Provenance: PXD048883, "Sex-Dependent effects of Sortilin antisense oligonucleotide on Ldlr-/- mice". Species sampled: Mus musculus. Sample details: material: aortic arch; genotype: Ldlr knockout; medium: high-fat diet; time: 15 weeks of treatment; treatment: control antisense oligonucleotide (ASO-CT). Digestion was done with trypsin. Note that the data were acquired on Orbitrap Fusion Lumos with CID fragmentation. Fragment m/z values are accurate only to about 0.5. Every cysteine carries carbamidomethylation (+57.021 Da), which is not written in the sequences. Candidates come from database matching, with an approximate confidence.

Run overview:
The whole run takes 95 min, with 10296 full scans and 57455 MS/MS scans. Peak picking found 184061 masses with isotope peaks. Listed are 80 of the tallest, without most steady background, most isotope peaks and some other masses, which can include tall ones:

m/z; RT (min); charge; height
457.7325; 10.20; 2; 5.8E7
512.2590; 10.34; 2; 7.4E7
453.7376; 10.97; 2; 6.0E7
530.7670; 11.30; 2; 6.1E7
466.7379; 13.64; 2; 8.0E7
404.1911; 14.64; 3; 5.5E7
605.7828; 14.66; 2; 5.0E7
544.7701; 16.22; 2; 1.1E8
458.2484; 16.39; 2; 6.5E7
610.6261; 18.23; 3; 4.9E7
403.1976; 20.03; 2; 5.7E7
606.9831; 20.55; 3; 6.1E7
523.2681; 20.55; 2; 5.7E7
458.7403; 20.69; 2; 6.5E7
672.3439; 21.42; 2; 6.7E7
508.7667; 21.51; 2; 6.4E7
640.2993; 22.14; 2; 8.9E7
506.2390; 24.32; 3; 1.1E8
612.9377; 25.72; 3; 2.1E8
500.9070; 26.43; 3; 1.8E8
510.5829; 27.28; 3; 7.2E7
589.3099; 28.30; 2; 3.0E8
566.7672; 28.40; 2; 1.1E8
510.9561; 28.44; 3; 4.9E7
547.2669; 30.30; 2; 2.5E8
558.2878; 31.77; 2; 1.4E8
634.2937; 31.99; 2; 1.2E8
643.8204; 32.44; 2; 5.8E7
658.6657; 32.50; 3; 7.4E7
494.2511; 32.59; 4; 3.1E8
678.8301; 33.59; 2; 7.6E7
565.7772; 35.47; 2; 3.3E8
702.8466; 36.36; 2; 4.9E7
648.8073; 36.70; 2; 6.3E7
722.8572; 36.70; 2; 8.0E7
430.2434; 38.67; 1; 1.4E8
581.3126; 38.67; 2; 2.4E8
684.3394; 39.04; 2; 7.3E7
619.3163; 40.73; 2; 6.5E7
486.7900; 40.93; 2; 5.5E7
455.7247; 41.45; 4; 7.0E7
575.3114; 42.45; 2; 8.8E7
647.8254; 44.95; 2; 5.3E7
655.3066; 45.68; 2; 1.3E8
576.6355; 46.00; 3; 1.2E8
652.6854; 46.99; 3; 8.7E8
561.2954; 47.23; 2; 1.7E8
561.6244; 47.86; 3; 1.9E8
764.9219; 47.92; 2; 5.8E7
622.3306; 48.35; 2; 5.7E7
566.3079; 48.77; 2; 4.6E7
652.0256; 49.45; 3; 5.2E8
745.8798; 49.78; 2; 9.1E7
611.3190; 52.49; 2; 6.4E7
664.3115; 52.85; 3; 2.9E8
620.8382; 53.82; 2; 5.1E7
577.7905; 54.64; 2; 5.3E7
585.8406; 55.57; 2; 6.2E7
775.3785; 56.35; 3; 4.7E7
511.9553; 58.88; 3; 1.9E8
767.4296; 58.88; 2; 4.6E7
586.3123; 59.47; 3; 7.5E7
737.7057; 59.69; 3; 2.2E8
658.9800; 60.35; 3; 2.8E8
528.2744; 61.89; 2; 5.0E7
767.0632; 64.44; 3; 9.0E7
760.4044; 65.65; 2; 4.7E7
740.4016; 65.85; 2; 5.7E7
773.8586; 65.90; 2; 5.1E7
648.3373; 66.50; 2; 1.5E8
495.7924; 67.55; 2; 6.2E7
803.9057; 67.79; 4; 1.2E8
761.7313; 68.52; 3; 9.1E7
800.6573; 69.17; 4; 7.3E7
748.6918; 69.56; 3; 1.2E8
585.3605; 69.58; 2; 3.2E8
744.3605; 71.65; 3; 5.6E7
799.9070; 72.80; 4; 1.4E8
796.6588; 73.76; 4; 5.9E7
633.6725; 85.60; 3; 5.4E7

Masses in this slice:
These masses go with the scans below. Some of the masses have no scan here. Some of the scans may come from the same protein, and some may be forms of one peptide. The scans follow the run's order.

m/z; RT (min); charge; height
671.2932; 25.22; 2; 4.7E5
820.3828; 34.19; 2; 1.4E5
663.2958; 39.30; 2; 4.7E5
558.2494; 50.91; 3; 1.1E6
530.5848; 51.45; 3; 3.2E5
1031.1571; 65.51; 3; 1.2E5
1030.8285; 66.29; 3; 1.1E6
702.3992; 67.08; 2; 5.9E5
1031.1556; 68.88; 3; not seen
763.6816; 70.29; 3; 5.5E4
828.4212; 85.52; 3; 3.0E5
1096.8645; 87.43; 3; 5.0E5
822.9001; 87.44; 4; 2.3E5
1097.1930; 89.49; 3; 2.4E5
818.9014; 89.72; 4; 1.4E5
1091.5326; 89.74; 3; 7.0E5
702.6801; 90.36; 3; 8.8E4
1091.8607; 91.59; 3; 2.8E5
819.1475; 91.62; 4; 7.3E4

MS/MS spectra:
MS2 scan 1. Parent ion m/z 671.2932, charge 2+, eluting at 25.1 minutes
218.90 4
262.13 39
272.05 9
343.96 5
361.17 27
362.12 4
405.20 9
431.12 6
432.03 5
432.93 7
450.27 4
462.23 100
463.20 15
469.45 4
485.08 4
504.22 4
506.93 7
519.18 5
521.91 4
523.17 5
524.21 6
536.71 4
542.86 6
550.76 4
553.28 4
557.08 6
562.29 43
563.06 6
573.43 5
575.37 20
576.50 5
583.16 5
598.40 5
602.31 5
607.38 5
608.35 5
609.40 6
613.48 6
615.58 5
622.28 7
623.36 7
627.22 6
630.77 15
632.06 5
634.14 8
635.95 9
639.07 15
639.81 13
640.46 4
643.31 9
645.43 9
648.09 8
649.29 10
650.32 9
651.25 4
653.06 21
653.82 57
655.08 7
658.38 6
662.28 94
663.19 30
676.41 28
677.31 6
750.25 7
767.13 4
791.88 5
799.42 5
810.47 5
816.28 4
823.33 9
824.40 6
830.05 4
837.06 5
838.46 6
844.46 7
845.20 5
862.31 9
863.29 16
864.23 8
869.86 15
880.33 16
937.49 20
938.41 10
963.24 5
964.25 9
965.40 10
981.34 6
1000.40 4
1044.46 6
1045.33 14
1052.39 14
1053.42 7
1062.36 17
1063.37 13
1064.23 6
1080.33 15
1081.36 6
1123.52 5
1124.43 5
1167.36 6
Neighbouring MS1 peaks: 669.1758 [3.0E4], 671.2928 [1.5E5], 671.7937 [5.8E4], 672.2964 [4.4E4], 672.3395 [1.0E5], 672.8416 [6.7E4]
Annotation: nothing assigned
Assignment: no confident match

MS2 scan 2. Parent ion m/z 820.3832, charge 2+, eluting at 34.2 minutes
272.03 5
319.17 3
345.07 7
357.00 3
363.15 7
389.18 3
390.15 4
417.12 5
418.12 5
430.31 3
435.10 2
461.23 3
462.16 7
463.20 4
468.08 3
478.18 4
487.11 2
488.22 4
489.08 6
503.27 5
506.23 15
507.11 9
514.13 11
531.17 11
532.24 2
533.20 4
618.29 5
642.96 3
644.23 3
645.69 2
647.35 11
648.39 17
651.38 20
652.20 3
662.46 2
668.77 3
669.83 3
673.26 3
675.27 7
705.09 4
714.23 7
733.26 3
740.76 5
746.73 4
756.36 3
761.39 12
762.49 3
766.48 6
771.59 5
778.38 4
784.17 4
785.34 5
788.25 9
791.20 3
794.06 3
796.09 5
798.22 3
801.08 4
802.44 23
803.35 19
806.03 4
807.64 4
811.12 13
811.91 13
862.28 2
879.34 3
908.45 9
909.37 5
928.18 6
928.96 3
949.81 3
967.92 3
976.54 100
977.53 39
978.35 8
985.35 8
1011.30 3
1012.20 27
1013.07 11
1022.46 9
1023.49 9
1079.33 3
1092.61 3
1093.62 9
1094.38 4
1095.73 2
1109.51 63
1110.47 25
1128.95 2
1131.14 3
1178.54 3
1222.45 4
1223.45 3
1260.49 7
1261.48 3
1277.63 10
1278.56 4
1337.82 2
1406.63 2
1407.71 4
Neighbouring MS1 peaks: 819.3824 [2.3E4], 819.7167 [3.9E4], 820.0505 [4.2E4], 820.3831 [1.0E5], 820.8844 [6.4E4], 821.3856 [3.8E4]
Annotation: 363.15 [y3 +ESK] | 462.16 [y4 +V] | 533.20 [y5 +A] | 647.35 [y6 +N] | 761.39 [y7 +N] | 908.45 [y8 +F] | 1022.46 [y9 +N] | 1109.51 [y10 +S] | 531.17 [b5] | 618.29 [b6 +S] | 879.34 [b8 +NF] | 1178.54 [b11 +NNA] | 1277.63 [b12 +V] | 1406.63 [b13 +E] | 514.13 [b5-NH3] | 714.23 [b7-H2O] | 862.28 [b8-NH3] | 1260.49 [b12-NH3] | 390.15 [a4] | 503.27 [a5] | 532.24 [b5 iso1] | 762.49 [y7 iso1] | 909.37 [y8 iso1] | 1110.47 [y10 iso1] | 1261.48 [b12-NH3 iso1] | 1278.56 [b12 iso1]
Assignment: SSENISNFNNAVESK, firm, 99%
Protein: PDZ and LIM domain protein 1 (Pdlim1, O70400)

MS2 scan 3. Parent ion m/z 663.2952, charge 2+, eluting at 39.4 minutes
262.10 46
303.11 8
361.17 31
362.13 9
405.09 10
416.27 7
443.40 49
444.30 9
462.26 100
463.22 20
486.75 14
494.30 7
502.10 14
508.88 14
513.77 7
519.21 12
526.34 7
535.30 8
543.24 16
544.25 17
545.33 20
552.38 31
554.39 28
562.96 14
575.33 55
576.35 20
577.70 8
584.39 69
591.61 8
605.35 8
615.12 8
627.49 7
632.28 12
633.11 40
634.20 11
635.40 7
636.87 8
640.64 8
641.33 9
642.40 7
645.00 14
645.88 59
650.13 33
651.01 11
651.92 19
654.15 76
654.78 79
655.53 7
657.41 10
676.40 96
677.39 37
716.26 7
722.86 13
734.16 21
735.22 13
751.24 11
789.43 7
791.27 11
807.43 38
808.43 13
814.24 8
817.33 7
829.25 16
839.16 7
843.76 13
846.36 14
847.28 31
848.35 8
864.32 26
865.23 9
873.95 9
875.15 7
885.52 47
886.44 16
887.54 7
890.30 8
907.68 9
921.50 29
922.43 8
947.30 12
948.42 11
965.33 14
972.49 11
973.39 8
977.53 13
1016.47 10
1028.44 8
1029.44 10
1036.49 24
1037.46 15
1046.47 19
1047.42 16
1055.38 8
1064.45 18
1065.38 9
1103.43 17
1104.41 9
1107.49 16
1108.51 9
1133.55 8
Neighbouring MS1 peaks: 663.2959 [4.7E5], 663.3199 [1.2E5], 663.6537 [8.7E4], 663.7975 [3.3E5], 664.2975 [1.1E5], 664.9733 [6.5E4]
Annotation: nothing assigned
Assignment: unassigned

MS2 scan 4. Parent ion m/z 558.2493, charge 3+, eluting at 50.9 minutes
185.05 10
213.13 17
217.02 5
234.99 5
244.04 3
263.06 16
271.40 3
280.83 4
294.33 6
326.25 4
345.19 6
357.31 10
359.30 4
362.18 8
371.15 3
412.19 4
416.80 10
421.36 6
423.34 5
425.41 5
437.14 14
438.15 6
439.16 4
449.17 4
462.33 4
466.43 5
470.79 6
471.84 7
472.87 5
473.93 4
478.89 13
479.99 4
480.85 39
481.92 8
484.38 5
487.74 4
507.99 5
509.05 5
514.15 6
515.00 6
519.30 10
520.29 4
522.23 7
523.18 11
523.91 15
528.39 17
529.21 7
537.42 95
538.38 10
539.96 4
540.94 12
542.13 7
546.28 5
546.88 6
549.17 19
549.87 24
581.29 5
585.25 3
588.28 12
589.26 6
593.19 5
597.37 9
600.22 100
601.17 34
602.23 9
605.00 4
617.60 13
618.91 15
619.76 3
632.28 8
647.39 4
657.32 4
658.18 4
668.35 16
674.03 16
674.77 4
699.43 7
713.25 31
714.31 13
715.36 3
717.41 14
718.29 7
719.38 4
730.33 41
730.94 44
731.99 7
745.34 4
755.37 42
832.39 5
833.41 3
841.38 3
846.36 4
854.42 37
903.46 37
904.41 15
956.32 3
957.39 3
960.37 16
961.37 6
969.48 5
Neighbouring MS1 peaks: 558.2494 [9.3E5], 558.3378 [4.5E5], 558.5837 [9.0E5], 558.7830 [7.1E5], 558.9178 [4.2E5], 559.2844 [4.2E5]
Annotation: nothing assigned
Assignment: none found

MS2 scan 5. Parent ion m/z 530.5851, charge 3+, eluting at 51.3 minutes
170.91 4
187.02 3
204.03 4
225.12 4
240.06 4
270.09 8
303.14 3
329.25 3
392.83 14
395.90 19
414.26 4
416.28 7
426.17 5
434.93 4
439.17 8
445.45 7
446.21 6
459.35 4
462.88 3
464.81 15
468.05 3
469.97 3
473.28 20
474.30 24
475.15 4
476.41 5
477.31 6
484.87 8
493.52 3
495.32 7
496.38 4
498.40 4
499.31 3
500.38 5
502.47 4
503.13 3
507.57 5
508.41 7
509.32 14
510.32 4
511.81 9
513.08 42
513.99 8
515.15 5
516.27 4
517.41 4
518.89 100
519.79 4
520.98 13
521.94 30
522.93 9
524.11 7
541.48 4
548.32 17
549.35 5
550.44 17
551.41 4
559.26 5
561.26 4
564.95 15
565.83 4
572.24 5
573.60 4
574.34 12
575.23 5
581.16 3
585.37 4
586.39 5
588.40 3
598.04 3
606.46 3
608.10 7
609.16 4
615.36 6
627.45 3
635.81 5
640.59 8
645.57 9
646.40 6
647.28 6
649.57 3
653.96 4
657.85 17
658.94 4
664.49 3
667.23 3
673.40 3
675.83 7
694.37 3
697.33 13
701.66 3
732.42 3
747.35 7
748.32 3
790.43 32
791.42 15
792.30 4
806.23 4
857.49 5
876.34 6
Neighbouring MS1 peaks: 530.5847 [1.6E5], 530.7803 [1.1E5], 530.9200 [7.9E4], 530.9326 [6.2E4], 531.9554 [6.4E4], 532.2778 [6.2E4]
Annotation: 876.34 [y6] | 474.30 [y7 2+ +A] | 464.81 [y12 3+] | 697.33 [b8-NH3] | 574.34 [b11-H2O 2+]
Assignment: VVGNDTGAYKCSYR, tentative, 45%; alternatively none of these, tentative, 55%
Protein: Vascular endothelial growth factor receptor 2 (Kdr, P35918), if the peptide is right

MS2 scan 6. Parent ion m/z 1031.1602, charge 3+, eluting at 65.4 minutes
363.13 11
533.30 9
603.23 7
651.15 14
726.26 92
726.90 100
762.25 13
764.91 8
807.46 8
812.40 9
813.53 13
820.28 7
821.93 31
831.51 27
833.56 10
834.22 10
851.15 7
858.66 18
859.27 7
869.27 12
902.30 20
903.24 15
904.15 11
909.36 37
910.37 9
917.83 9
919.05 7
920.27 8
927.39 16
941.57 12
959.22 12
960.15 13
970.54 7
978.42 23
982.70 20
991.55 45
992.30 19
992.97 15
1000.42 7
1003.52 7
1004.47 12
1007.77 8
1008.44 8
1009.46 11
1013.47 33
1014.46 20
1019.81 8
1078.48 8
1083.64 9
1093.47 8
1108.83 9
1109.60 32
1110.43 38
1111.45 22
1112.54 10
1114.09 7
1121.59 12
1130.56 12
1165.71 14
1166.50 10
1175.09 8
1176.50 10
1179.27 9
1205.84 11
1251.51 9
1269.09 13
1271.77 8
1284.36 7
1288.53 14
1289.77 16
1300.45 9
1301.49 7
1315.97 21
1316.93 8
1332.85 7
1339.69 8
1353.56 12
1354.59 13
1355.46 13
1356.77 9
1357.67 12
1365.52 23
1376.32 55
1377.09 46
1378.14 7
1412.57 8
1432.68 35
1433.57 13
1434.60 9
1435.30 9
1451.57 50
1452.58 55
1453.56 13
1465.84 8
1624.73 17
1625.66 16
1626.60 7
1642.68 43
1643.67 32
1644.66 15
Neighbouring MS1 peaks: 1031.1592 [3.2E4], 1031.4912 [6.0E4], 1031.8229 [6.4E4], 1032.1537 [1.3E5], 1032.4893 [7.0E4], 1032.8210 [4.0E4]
Annotation: 363.13 [y3 +ESK] | 533.30 [y5 +AV] | 762.25 [y7 +N(+0.98)N] | 909.36 [y8 +F] | 1110.43 [y10 +SN] | 959.22 [y17 2+] | 1332.85 [y24 2+] | 920.27 [b8] | 1288.53 [b12] | 1451.57 [b13 +Y] | 726.26 [b13 2+] | 813.53 [b15 2+ +SS] | 991.55 [b18 2+ +ENI] | 1165.71 [b21 2+ +SNF] | 1315.97 [b24 2+ +N(+0.98)NA] | 1365.52 [b25 2+ +V] | 1093.47 [y10-NH3] | 1000.42 [b9-NH3] | 902.30 [y16 2+ or b8-H2O] | 910.37 [y8 iso1] | 1111.45 [y10 iso1] | 1452.58 [b13 iso1]
Assignment: VITNQYNSPTGLYSSENISNFN(+0.98)NAVESK, tentative, 40%; alternatively VITNQYNSPTGLYSSENISNFNN(+0.98)AVESK, speculative, 30%; alternatively none of these, speculative, 30%
Positional isomers that this scan does not fully resolve.
Protein: PDZ and LIM domain protein 1 (Pdlim1, O70400), if the peptide is right

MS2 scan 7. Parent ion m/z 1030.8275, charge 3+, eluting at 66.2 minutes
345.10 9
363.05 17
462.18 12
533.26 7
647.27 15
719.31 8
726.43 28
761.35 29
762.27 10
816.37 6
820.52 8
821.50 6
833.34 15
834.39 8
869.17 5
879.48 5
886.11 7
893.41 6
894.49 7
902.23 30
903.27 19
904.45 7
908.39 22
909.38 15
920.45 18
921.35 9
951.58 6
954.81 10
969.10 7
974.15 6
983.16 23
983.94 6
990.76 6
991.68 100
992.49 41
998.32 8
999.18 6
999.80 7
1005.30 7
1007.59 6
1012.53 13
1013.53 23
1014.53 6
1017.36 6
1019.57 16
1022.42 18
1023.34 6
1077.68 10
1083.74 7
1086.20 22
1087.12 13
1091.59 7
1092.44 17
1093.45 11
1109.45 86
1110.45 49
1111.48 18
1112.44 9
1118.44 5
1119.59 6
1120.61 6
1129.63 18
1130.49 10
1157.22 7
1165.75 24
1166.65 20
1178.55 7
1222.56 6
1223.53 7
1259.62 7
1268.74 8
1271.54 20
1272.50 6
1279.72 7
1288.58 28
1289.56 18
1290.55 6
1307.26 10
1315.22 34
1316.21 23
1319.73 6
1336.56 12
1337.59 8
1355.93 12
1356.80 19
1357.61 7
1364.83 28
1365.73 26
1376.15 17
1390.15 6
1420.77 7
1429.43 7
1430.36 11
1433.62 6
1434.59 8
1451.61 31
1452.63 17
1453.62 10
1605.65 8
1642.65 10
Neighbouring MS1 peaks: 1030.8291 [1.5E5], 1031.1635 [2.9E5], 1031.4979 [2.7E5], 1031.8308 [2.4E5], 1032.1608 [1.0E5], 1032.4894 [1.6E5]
Compared with scan 2, the neutral mass is about 1450.71 Da heavier. Shared peaks include scan 2's y3, y4, y5, y6, y7, y8, y9 and y10.
Annotation: 363.05 [y3 +ESK] | 462.18 [y4 +V] | 533.26 [y5 +A] | 647.27 [y6 +N] | 761.35 [y7 +N] | 908.39 [y8 +F] | 1022.42 [y9 +N] | 1109.45 [y10 +S] | 1336.56 [y12 +NI] | 820.52 [y15 2+ +SSE] | 902.23 [y16 2+ +Y] | 1086.20 [y20 2+] | 1129.63 [y21 2+ +S] | 719.31 [b6] | 833.34 [b7 +N] | 920.45 [b8 +S] | 1017.36 [b9 +P] | 1118.44 [b10 +T] | 1288.58 [b12 +GL] | 1451.61 [b13 +Y] | 726.43 [b13 2+] | 991.68 [b18 2+] | 1165.75 [b21 2+ +SNF] | 1279.72 [b23 2+ +NN] | 1315.22 [b24 2+ +A] | 1364.83 [b25 2+ +V] | 345.10 [y3-H2O] | 816.37 [b7-NH3] | 1271.54 [b12-NH3] | 1433.62 [b13-H2O] | 1434.59 [b13-NH3] | 1092.44 [y10-NH3 or b20 2+] | 762.27 [y7 iso1] | 834.39 [b7 iso1] | 909.38 [y8 iso1] | 921.35 [b8 iso1] | 1023.34 [y9 iso1] | 1110.45 [y10 iso1] | 1272.50 [b12-NH3 iso1] | 1289.56 [b12 iso1] | 1337.59 [y12 iso1] | 1452.63 [b13 iso1]
Assignment: VITNQYNSPTGLYSSENISNFNNAVESK, firm, 99%
Protein: PDZ and LIM domain protein 1 (Pdlim1, O70400)

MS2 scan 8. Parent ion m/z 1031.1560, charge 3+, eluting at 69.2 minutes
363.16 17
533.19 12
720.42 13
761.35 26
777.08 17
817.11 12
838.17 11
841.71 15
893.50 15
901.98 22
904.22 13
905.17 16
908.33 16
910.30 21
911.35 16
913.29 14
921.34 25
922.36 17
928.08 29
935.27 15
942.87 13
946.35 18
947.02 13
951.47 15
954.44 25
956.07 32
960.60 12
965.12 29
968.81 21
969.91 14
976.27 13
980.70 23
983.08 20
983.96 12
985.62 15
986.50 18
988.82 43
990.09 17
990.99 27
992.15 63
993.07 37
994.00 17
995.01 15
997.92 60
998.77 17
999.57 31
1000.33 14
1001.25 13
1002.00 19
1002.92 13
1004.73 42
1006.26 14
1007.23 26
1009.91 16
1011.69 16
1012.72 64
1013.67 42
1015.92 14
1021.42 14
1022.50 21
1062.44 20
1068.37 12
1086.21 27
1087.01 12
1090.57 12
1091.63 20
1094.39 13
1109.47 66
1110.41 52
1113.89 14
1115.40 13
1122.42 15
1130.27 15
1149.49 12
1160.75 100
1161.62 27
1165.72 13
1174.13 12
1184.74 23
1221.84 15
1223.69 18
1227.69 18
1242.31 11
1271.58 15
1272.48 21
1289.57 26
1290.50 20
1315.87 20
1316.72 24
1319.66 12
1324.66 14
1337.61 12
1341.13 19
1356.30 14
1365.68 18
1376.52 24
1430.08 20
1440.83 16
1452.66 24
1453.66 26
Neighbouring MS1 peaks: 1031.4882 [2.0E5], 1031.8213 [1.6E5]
Against scan 7, the neutral mass is about 0.99 Da heavier. The peaks in common include scan 7's y3, y5, y7, y8, y9, y10, y16 2+ and y20 2+.
Annotation: 363.16 [y3 +ESK] | 533.19 [y5 +AV] | 761.35 [y7 +NN] | 908.33 [y8 +F] | 1022.50 [y9 +N] | 1109.47 [y10 +S] | 777.08 [y14 2+] | 901.98 [y16 2+ +YS] | 1086.21 [y20 2+] | 921.34 [b8] | 1289.57 [b12] | 1452.66 [b13 +Y] | 992.15 [b18 2+] | 922.36 [b8 iso1] | 1110.41 [y10 iso1] | 1290.50 [b12 iso1] | 1453.66 [b13 iso1]
Assignment: VITN(+0.98)QYNSPTGLYSSENISNFNNAVESK, tentative, 50%; alternatively VITNQ(+0.98)YNSPTGLYSSENISNFNNAVESK, speculative, 25%; alternatively VITNQYN(+0.98)SPTGLYSSENISNFNNAVESK, speculative, 10%; alternatively none of these, speculative, 15%
Positional isomers that this scan does not fully resolve.
Protein: PDZ and LIM domain protein 1 (Pdlim1, O70400)

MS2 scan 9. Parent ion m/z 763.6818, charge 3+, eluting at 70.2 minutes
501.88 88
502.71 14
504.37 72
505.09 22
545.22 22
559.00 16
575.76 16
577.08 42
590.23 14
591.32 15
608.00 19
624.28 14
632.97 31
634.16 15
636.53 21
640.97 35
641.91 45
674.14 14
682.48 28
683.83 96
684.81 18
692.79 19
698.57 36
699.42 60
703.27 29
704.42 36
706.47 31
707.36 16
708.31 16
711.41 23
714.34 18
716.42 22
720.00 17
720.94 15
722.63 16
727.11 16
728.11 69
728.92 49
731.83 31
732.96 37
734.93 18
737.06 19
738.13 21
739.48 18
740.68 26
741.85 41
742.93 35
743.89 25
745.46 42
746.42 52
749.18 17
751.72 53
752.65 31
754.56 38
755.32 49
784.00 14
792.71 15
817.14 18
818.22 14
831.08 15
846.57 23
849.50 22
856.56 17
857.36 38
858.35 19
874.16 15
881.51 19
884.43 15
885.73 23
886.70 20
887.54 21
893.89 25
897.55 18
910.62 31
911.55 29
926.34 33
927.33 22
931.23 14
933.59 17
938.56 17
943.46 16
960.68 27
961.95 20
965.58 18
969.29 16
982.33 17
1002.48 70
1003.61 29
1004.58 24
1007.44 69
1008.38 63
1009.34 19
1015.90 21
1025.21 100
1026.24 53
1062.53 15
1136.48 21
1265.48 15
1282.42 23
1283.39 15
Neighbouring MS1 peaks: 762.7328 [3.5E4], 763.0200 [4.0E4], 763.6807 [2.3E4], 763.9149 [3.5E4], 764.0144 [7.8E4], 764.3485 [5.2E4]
Annotation: nothing assigned
Assignment: not identified

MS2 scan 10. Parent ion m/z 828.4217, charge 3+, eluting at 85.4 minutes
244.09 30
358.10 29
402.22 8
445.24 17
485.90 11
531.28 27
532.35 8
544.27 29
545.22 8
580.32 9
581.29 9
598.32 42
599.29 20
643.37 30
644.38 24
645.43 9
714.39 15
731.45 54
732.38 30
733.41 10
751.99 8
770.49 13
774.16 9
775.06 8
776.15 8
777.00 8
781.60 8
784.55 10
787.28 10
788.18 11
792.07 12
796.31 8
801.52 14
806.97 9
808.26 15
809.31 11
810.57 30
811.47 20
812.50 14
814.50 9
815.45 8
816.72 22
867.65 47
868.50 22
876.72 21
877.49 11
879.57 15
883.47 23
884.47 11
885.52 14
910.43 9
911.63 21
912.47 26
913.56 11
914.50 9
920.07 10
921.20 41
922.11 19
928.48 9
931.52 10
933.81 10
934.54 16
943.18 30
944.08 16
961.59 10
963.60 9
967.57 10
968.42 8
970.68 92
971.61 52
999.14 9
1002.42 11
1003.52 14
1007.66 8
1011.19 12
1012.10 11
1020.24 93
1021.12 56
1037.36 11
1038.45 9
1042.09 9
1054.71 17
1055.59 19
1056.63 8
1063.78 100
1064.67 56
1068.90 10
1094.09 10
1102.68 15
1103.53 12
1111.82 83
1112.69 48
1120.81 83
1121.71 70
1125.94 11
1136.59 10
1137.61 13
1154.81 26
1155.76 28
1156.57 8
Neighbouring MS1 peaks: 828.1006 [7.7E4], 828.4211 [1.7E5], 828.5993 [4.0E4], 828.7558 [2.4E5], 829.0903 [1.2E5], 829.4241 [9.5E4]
Annotation: 244.09 [y2 +PQ] | 358.10 [y3 +N] | 445.24 [y4 +S] | 544.27 [y5 +V] | 643.37 [y6 +V] | 714.39 [y7 +A] | 815.45 [y8 +T] | 1003.52 [y10 +ST] | 402.22 [b3 +HYT] | 770.49 [b7] | 883.47 [b8 +L] | 485.90 [b9 2+ +S] | 784.55 [b14 2+] | 885.52 [b16 2+ +TT] | 921.20 [b17 2+ +A] | 970.68 [b18 2+ +V] | 1020.24 [b19 2+ +V] | 1063.78 [b20 2+ +S] | 1120.81 [b21 2+ +N] | 545.22 [y5 iso1] | 884.47 [b8 iso1]
Assignment: HYTIAALLSPYSYSTTAVVSNPQ, firm, 99%
Protein: Transthyretin (Ttr, P07309)

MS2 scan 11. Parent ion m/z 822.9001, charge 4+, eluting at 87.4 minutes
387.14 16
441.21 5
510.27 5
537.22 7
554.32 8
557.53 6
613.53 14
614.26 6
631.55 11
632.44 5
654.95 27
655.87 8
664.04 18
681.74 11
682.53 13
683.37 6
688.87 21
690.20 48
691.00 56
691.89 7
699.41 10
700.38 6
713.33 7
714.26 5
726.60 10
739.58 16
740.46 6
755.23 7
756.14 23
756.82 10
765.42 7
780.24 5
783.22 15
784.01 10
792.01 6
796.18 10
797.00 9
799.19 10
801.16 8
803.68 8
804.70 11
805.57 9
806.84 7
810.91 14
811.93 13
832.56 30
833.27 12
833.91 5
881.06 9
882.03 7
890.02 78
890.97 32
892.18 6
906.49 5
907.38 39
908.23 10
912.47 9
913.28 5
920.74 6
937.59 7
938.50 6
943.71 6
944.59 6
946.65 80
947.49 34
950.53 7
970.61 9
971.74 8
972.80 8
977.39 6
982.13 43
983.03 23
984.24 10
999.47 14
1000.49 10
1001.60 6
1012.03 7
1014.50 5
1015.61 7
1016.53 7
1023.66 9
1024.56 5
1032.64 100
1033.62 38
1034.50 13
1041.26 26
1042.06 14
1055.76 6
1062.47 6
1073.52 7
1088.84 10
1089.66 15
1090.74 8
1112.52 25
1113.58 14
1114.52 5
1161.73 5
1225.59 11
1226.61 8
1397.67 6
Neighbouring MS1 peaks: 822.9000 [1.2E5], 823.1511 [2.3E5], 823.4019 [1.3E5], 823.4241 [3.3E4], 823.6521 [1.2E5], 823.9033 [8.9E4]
Annotation: 739.58 [y13 2+] | 832.56 [y15 2+ +GE] | 890.02 [y16 2+ +D] | 946.65 [y17 2+ +I] | 982.13 [y18 2+ +A] | 1032.64 [y19 2+ +T] | 688.87 [y19 3+] | 726.60 [y20 3+ +I] | 441.21 [b5] | 554.32 [b6 +L] | 999.47 [b10] | 1112.52 [b11 +L] | 1397.67 [b14 +ITA] | 756.14 [b15 2+ +I] | 1014.50 [b20 2+] | 881.06 [y16-H2O 2+] | 631.55 [y17 3+ or y11 2+] | 1225.59 [b12 or b24 2+] | 1000.49 [b10 iso1] | 1113.58 [b11 iso1]
Assignment: AAIANLCIGDLITAIDGEDTSSM(+15.99)THLEAQNK, firm, 99%
Protein: PDZ and LIM domain protein 1 (Pdlim1, O70400)

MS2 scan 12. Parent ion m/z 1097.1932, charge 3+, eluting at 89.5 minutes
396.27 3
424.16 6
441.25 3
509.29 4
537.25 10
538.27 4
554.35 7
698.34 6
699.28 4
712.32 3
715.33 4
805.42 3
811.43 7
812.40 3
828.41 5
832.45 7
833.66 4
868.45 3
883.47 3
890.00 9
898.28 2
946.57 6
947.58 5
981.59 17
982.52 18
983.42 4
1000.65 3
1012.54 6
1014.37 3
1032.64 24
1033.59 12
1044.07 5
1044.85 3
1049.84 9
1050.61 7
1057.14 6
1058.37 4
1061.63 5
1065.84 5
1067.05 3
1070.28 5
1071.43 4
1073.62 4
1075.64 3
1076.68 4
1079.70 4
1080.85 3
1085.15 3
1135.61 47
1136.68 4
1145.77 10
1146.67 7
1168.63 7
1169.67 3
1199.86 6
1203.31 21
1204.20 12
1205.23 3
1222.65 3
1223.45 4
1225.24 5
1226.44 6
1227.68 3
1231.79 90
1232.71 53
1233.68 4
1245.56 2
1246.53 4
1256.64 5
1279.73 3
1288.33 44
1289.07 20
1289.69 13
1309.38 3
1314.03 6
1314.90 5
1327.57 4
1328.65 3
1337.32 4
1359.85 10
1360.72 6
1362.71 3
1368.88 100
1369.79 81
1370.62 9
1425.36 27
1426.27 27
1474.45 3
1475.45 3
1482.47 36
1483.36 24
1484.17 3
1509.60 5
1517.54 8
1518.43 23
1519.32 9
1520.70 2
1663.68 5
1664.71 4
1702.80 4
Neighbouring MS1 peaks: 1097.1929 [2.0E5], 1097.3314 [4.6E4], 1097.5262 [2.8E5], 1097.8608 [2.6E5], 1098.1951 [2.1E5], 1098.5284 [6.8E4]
Annotation: 1362.71 [y12] | 1663.68 [y15 +GED] | 832.45 [y15 2+] | 890.00 [y16 2+ +D] | 946.57 [y17 2+ +I] | 1032.64 [y19 2+ +TA] | 1145.77 [y21 2+ +LI] | 1203.31 [y22 2+ +D] | 1231.79 [y23 2+ +G] | 1288.33 [y24 2+ +I] | 1482.47 [y27 2+ +N(+0.98)LC] | 715.33 [b7] | 828.41 [b8 +I] | 1000.65 [b10 +GD] | 1327.57 [b13 +LIT] | 537.25 [b6-H2O] | 698.34 [b7-NH3] | 811.43 [b8-NH3] | 868.45 [b9-NH3] | 1049.84 [b21-H2O 2+ or y29 3+] | 699.28 [b7-NH3 iso1] | 812.40 [b8-NH3 iso1] | 1328.65 [b13 iso1] | 1664.71 [y15 iso1]
Assignment: AAIAN(+0.98)LCIGDLITAIDGEDTSSM(+15.99)THLEAQNK, tentative, 40%; alternatively none of these, tentative, 60%
Protein: PDZ and LIM domain protein 1 (Pdlim1, O70400), if the peptide is right

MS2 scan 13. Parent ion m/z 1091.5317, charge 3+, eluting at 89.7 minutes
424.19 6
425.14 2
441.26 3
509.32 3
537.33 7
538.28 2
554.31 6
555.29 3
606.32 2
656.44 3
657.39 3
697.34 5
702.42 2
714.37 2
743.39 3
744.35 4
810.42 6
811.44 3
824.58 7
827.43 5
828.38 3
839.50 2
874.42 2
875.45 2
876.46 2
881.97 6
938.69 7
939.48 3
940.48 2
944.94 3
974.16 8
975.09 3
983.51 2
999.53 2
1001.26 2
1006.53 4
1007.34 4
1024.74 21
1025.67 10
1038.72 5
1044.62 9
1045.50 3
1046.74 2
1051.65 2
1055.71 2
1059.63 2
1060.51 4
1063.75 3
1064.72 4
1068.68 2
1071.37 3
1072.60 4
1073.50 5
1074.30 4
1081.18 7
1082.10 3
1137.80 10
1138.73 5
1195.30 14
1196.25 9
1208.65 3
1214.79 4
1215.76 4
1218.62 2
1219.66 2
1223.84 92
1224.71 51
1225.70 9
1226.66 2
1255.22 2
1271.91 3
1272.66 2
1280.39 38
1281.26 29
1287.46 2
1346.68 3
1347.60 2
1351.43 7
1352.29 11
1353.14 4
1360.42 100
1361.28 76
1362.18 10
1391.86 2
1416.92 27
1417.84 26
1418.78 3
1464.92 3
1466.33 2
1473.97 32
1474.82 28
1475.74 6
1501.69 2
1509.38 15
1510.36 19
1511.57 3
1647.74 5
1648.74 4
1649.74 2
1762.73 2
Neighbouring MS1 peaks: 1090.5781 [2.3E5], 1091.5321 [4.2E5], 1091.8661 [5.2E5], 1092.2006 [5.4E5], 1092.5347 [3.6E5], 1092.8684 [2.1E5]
Relative to scan 11, the neutral mass is about 16.00 Da lighter. Recurring here: scan 11's b5, b6 and b10. Moved by the same mass, divided by the ion's charge: that scan's y15 2+ to 824.58, y16 2+ to 881.97, y18 2+ to 974.16, y19 2+ to 1024.74.
Annotation: 702.42 [y6] | 839.50 [y7 +H] | 1346.68 [y12] | 1647.74 [y15 +GED] | 824.58 [y15 2+] | 1762.73 [y16 +D] | 881.97 [y16 2+] | 974.16 [y18 2+ +AI] | 1024.74 [y19 2+ +T] | 1081.18 [y20 2+ +I] | 1137.80 [y21 2+ +L] | 1195.30 [y22 2+ +D] | 1223.84 [y23 2+ +G] | 1280.39 [y24 2+ +I] | 1360.42 [y25 2+ +C] | 1416.92 [y26 2+ +L] | 1473.97 [y27 2+ +N] | 1509.38 [y28 2+ +A] | 1044.62 [y29 3+ +I] | 441.26 [b5] | 554.31 [b6 +L] | 714.37 [b7 +C] | 827.43 [b8 +I] | 999.53 [b10 +GD] | 424.19 [b5-NH3] | 537.33 [b6-NH3] | 697.34 [b7-NH3] | 425.14 [b5-NH3 iso1] | 538.28 [b6-NH3 iso1] | 555.29 [b6 iso1] | 828.38 [b8 iso1] | 1347.60 [y12 iso1] | 1648.74 [y15 iso1]
Assignment: AAIANLCIGDLITAIDGEDTSSMTHLEAQNK, firm, 99%
Protein: PDZ and LIM domain protein 1 (Pdlim1, O70400)

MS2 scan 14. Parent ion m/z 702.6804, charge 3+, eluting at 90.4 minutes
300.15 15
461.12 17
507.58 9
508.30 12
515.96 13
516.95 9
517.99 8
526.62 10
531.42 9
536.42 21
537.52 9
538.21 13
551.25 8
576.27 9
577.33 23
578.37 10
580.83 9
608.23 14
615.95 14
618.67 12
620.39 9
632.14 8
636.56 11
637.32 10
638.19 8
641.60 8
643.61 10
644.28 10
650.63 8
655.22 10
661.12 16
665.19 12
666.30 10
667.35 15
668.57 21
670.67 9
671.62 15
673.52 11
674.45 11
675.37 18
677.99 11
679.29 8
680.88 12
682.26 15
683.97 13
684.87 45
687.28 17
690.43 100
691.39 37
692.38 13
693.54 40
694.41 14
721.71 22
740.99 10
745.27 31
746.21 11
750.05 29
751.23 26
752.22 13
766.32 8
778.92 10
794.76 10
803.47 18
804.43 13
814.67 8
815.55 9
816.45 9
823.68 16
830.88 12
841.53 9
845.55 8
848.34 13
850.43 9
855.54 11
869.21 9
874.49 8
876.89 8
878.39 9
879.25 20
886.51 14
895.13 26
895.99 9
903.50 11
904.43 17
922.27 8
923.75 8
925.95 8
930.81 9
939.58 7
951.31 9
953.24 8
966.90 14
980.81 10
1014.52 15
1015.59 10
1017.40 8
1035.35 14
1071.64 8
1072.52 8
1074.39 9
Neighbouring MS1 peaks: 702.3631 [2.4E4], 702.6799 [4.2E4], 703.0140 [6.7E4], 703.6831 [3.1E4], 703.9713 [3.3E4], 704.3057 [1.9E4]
Annotation: nothing assigned
Assignment: unknown

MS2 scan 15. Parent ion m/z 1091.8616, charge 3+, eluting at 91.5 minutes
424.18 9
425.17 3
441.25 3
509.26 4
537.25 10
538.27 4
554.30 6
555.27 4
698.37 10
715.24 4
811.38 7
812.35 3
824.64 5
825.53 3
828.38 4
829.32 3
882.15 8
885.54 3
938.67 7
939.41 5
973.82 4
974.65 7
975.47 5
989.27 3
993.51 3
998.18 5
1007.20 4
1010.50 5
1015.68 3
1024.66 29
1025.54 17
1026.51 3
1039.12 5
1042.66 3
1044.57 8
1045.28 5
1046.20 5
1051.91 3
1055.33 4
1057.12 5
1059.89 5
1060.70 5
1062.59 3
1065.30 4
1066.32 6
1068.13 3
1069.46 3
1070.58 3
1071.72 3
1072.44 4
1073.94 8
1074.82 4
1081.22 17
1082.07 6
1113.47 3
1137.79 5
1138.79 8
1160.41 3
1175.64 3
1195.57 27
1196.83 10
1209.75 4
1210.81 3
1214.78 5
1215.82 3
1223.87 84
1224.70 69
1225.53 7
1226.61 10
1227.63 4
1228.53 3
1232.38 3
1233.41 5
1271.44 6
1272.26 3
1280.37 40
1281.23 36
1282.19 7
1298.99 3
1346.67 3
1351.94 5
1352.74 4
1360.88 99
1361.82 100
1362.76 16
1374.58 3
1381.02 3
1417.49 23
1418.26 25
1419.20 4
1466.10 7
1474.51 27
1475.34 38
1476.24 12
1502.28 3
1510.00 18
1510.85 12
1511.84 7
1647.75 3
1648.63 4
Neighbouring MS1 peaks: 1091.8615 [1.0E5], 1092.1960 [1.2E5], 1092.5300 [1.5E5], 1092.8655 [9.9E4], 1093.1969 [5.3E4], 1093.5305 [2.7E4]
Relative to scan 13, the neutral mass is about 0.99 Da heavier. The peaks in common include that scan's y12, y15, y19 2+, y20 2+, y21 2+, y23 2+ and y24 2+.
Annotation: 1346.67 [y12] | 1647.75 [y15 +GED] | 1024.66 [y19 2+] | 1081.22 [y20 2+ +I] | 1137.79 [y21 2+ +L] | 1223.87 [y23 2+ +GD] | 1280.37 [y24 2+ +I] | 1474.51 [y27 2+ +N(+0.98)LC] | 1510.00 [y28 2+ +A] | 828.38 [b8] | 885.54 [b9 +G] | 1113.47 [b11 +DL] | 1226.61 [b12 +I] | 424.18 [b5-H2O] | 537.25 [b6-H2O] | 698.37 [b7-NH3]
Assignment: AAIAN(+0.98)LCIGDLITAIDGEDTSSMTHLEAQNK, fair, 70%; alternatively none of these, speculative, 30%
Protein: PDZ and LIM domain protein 1 (Pdlim1, O70400), if the peptide is right

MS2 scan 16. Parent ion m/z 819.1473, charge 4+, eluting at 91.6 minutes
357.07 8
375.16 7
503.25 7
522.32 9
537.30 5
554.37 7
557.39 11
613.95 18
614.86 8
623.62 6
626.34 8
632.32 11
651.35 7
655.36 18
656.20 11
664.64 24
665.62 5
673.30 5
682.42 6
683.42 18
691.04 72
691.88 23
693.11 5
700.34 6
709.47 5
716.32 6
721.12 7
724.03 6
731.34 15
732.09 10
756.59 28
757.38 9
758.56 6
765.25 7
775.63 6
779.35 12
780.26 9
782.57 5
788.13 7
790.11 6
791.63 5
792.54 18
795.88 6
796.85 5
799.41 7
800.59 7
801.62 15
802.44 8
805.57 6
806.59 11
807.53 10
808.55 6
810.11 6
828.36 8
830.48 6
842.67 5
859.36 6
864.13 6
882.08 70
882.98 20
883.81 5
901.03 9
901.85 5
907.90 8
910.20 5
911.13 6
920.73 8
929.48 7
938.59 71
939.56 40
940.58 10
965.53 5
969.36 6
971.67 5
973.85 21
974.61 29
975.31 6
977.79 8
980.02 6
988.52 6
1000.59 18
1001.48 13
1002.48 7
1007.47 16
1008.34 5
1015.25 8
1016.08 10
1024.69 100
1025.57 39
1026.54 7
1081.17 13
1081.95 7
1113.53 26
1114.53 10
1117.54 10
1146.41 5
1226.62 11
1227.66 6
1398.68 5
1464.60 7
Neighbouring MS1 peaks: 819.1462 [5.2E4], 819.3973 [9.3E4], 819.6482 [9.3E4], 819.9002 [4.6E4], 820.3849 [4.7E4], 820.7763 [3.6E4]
Compared with scan 13, the neutral mass is about 0.99 Da heavier. Recurring here: that scan's y16 2+, y18 2+, y19 2+ and y20 2+.
Annotation: 731.34 [y13 2+] | 882.08 [y16 2+ +DGE] | 938.59 [y17 2+ +I] | 973.85 [y18 2+ +A] | 1024.69 [y19 2+ +T] | 683.42 [y19 3+] | 1081.17 [y20 2+ +I] | 828.36 [b8] | 1000.59 [b10 +GD] | 1113.53 [b11 +L] | 557.39 [b11 2+] | 1226.62 [b12 +I] | 1398.68 [b14 +TA] | 756.59 [b15 2+ +I] | 537.30 [b6-H2O] | 1001.48 [b10 iso1] | 1114.53 [b11 iso1]
Assignment: AAIAN(+0.98)LCIGDLITAIDGEDTSSMTHLEAQNK, fair, 75%; alternatively none of these, speculative, 25%
Protein: PDZ and LIM domain protein 1 (Pdlim1, O70400), if the peptide is right

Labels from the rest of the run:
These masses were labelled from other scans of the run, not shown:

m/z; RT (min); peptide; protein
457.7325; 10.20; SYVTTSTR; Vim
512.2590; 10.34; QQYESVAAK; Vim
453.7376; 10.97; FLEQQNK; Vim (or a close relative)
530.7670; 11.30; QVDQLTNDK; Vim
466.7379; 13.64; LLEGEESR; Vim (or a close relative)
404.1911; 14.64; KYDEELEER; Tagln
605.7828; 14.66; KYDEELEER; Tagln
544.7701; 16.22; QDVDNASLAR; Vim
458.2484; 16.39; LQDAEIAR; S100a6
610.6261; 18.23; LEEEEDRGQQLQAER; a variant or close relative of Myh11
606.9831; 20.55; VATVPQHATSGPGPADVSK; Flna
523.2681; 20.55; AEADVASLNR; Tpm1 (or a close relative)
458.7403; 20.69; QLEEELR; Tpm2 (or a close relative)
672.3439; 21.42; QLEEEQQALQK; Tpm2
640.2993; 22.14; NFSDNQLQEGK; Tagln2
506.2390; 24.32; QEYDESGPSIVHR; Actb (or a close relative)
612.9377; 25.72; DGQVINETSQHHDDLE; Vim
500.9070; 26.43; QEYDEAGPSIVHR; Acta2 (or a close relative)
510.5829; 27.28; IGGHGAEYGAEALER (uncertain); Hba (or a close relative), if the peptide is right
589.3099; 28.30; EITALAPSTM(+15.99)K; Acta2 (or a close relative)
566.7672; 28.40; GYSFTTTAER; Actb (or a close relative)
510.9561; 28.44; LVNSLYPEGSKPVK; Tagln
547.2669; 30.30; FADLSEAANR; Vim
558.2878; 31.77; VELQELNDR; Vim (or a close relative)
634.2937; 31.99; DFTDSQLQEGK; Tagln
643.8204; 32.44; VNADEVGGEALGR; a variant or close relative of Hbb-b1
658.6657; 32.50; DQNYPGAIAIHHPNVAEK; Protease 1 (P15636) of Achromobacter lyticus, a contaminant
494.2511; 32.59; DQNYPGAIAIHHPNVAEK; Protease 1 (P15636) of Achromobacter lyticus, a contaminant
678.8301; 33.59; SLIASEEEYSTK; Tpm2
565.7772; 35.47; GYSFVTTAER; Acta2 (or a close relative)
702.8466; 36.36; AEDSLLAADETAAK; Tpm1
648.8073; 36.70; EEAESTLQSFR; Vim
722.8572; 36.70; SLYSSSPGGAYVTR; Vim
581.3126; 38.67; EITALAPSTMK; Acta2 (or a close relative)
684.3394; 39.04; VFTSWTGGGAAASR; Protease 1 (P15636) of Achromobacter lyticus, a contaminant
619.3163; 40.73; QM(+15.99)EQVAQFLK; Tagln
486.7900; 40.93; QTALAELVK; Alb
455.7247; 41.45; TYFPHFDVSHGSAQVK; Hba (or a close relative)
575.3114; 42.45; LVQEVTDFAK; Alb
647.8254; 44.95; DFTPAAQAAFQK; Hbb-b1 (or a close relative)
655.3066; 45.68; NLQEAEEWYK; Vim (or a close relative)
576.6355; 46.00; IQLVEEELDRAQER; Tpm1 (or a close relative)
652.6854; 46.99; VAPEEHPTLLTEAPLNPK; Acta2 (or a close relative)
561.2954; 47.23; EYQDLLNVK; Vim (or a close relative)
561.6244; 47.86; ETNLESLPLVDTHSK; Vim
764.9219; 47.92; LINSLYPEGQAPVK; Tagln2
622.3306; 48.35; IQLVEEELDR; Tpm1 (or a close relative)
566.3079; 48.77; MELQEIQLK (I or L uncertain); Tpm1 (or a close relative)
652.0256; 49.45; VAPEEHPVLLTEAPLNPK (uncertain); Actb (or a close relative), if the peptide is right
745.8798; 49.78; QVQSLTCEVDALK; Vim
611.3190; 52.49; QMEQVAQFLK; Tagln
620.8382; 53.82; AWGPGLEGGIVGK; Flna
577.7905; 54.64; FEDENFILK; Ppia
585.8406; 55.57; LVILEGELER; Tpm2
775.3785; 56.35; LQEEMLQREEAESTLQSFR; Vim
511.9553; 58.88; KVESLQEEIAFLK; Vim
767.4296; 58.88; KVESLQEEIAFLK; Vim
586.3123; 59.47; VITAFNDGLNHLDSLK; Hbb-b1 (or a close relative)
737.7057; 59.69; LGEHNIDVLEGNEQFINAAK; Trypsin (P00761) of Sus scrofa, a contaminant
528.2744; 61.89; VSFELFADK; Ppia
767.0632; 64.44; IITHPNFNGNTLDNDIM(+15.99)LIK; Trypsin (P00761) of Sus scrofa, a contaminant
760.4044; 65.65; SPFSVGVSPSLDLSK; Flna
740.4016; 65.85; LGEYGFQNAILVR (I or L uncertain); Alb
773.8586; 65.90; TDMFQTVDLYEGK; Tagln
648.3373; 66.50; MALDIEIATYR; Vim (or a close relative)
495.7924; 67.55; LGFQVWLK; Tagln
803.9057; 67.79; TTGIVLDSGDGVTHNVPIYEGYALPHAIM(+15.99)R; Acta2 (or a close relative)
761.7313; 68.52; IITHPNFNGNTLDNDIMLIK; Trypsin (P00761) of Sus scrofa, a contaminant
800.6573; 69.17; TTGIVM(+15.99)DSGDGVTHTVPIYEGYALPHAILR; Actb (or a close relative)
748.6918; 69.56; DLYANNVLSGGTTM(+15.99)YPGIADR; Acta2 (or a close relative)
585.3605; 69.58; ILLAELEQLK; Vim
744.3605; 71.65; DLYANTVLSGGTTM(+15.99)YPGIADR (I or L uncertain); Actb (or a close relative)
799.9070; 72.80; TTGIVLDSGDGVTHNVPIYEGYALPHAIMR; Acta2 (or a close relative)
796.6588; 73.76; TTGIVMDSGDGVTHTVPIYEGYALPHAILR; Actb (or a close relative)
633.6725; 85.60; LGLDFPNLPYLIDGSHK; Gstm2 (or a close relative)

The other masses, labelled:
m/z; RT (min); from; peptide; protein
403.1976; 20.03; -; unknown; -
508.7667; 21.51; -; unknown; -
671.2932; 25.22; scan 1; unknown; -
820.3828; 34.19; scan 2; SSENISNFNNAVESK; Pdlim1
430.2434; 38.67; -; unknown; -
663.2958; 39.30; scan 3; unknown; -
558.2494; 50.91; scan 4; unknown; -
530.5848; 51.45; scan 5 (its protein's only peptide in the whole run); VVGNDTGAYKCSYR (only a guess); Kdr, if the peptide is right (rests on one peptide)
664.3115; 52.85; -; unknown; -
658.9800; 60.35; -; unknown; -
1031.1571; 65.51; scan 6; VITNQYNSPTGLYSSENISNFN(+0.98)NAVESK (only a guess); Pdlim1, if the peptide is right
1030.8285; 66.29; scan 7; VITNQYNSPTGLYSSENISNFNNAVESK; Pdlim1
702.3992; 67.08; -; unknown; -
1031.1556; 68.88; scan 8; VITN(+0.98)QYNSPTGLYSSENISNFNNAVESK (site uncertain); Pdlim1
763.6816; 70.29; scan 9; unknown; -
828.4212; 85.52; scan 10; HYTIAALLSPYSYSTTAVVSNPQ; Ttr
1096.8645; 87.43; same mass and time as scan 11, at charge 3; AAIANLCIGDLITAIDGEDTSSM(+15.99)THLEAQNK; Pdlim1
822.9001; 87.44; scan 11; AAIANLCIGDLITAIDGEDTSSM(+15.99)THLEAQNK; Pdlim1
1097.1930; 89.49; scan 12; AAIAN(+0.98)LCIGDLITAIDGEDTSSM(+15.99)THLEAQNK (only a guess); Pdlim1, if the peptide is right
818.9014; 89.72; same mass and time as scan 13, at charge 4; AAIANLCIGDLITAIDGEDTSSMTHLEAQNK; Pdlim1
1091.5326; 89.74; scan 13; AAIANLCIGDLITAIDGEDTSSMTHLEAQNK; Pdlim1
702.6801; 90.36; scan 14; unknown; -
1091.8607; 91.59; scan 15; AAIAN(+0.98)LCIGDLITAIDGEDTSSMTHLEAQNK (uncertain); Pdlim1, if the peptide is right
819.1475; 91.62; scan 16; AAIAN(+0.98)LCIGDLITAIDGEDTSSMTHLEAQNK (uncertain); Pdlim1, if the peptide is right

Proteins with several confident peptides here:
- Scans 2, 7, 8, 11 and 13: 3 peptides of PDZ and LIM domain protein 1 (Pdlim1, O70400). These scans cover residues 39-69 and 137-164 of its 327 residues. Scans 6, 12, 15 and 16 may belong here too.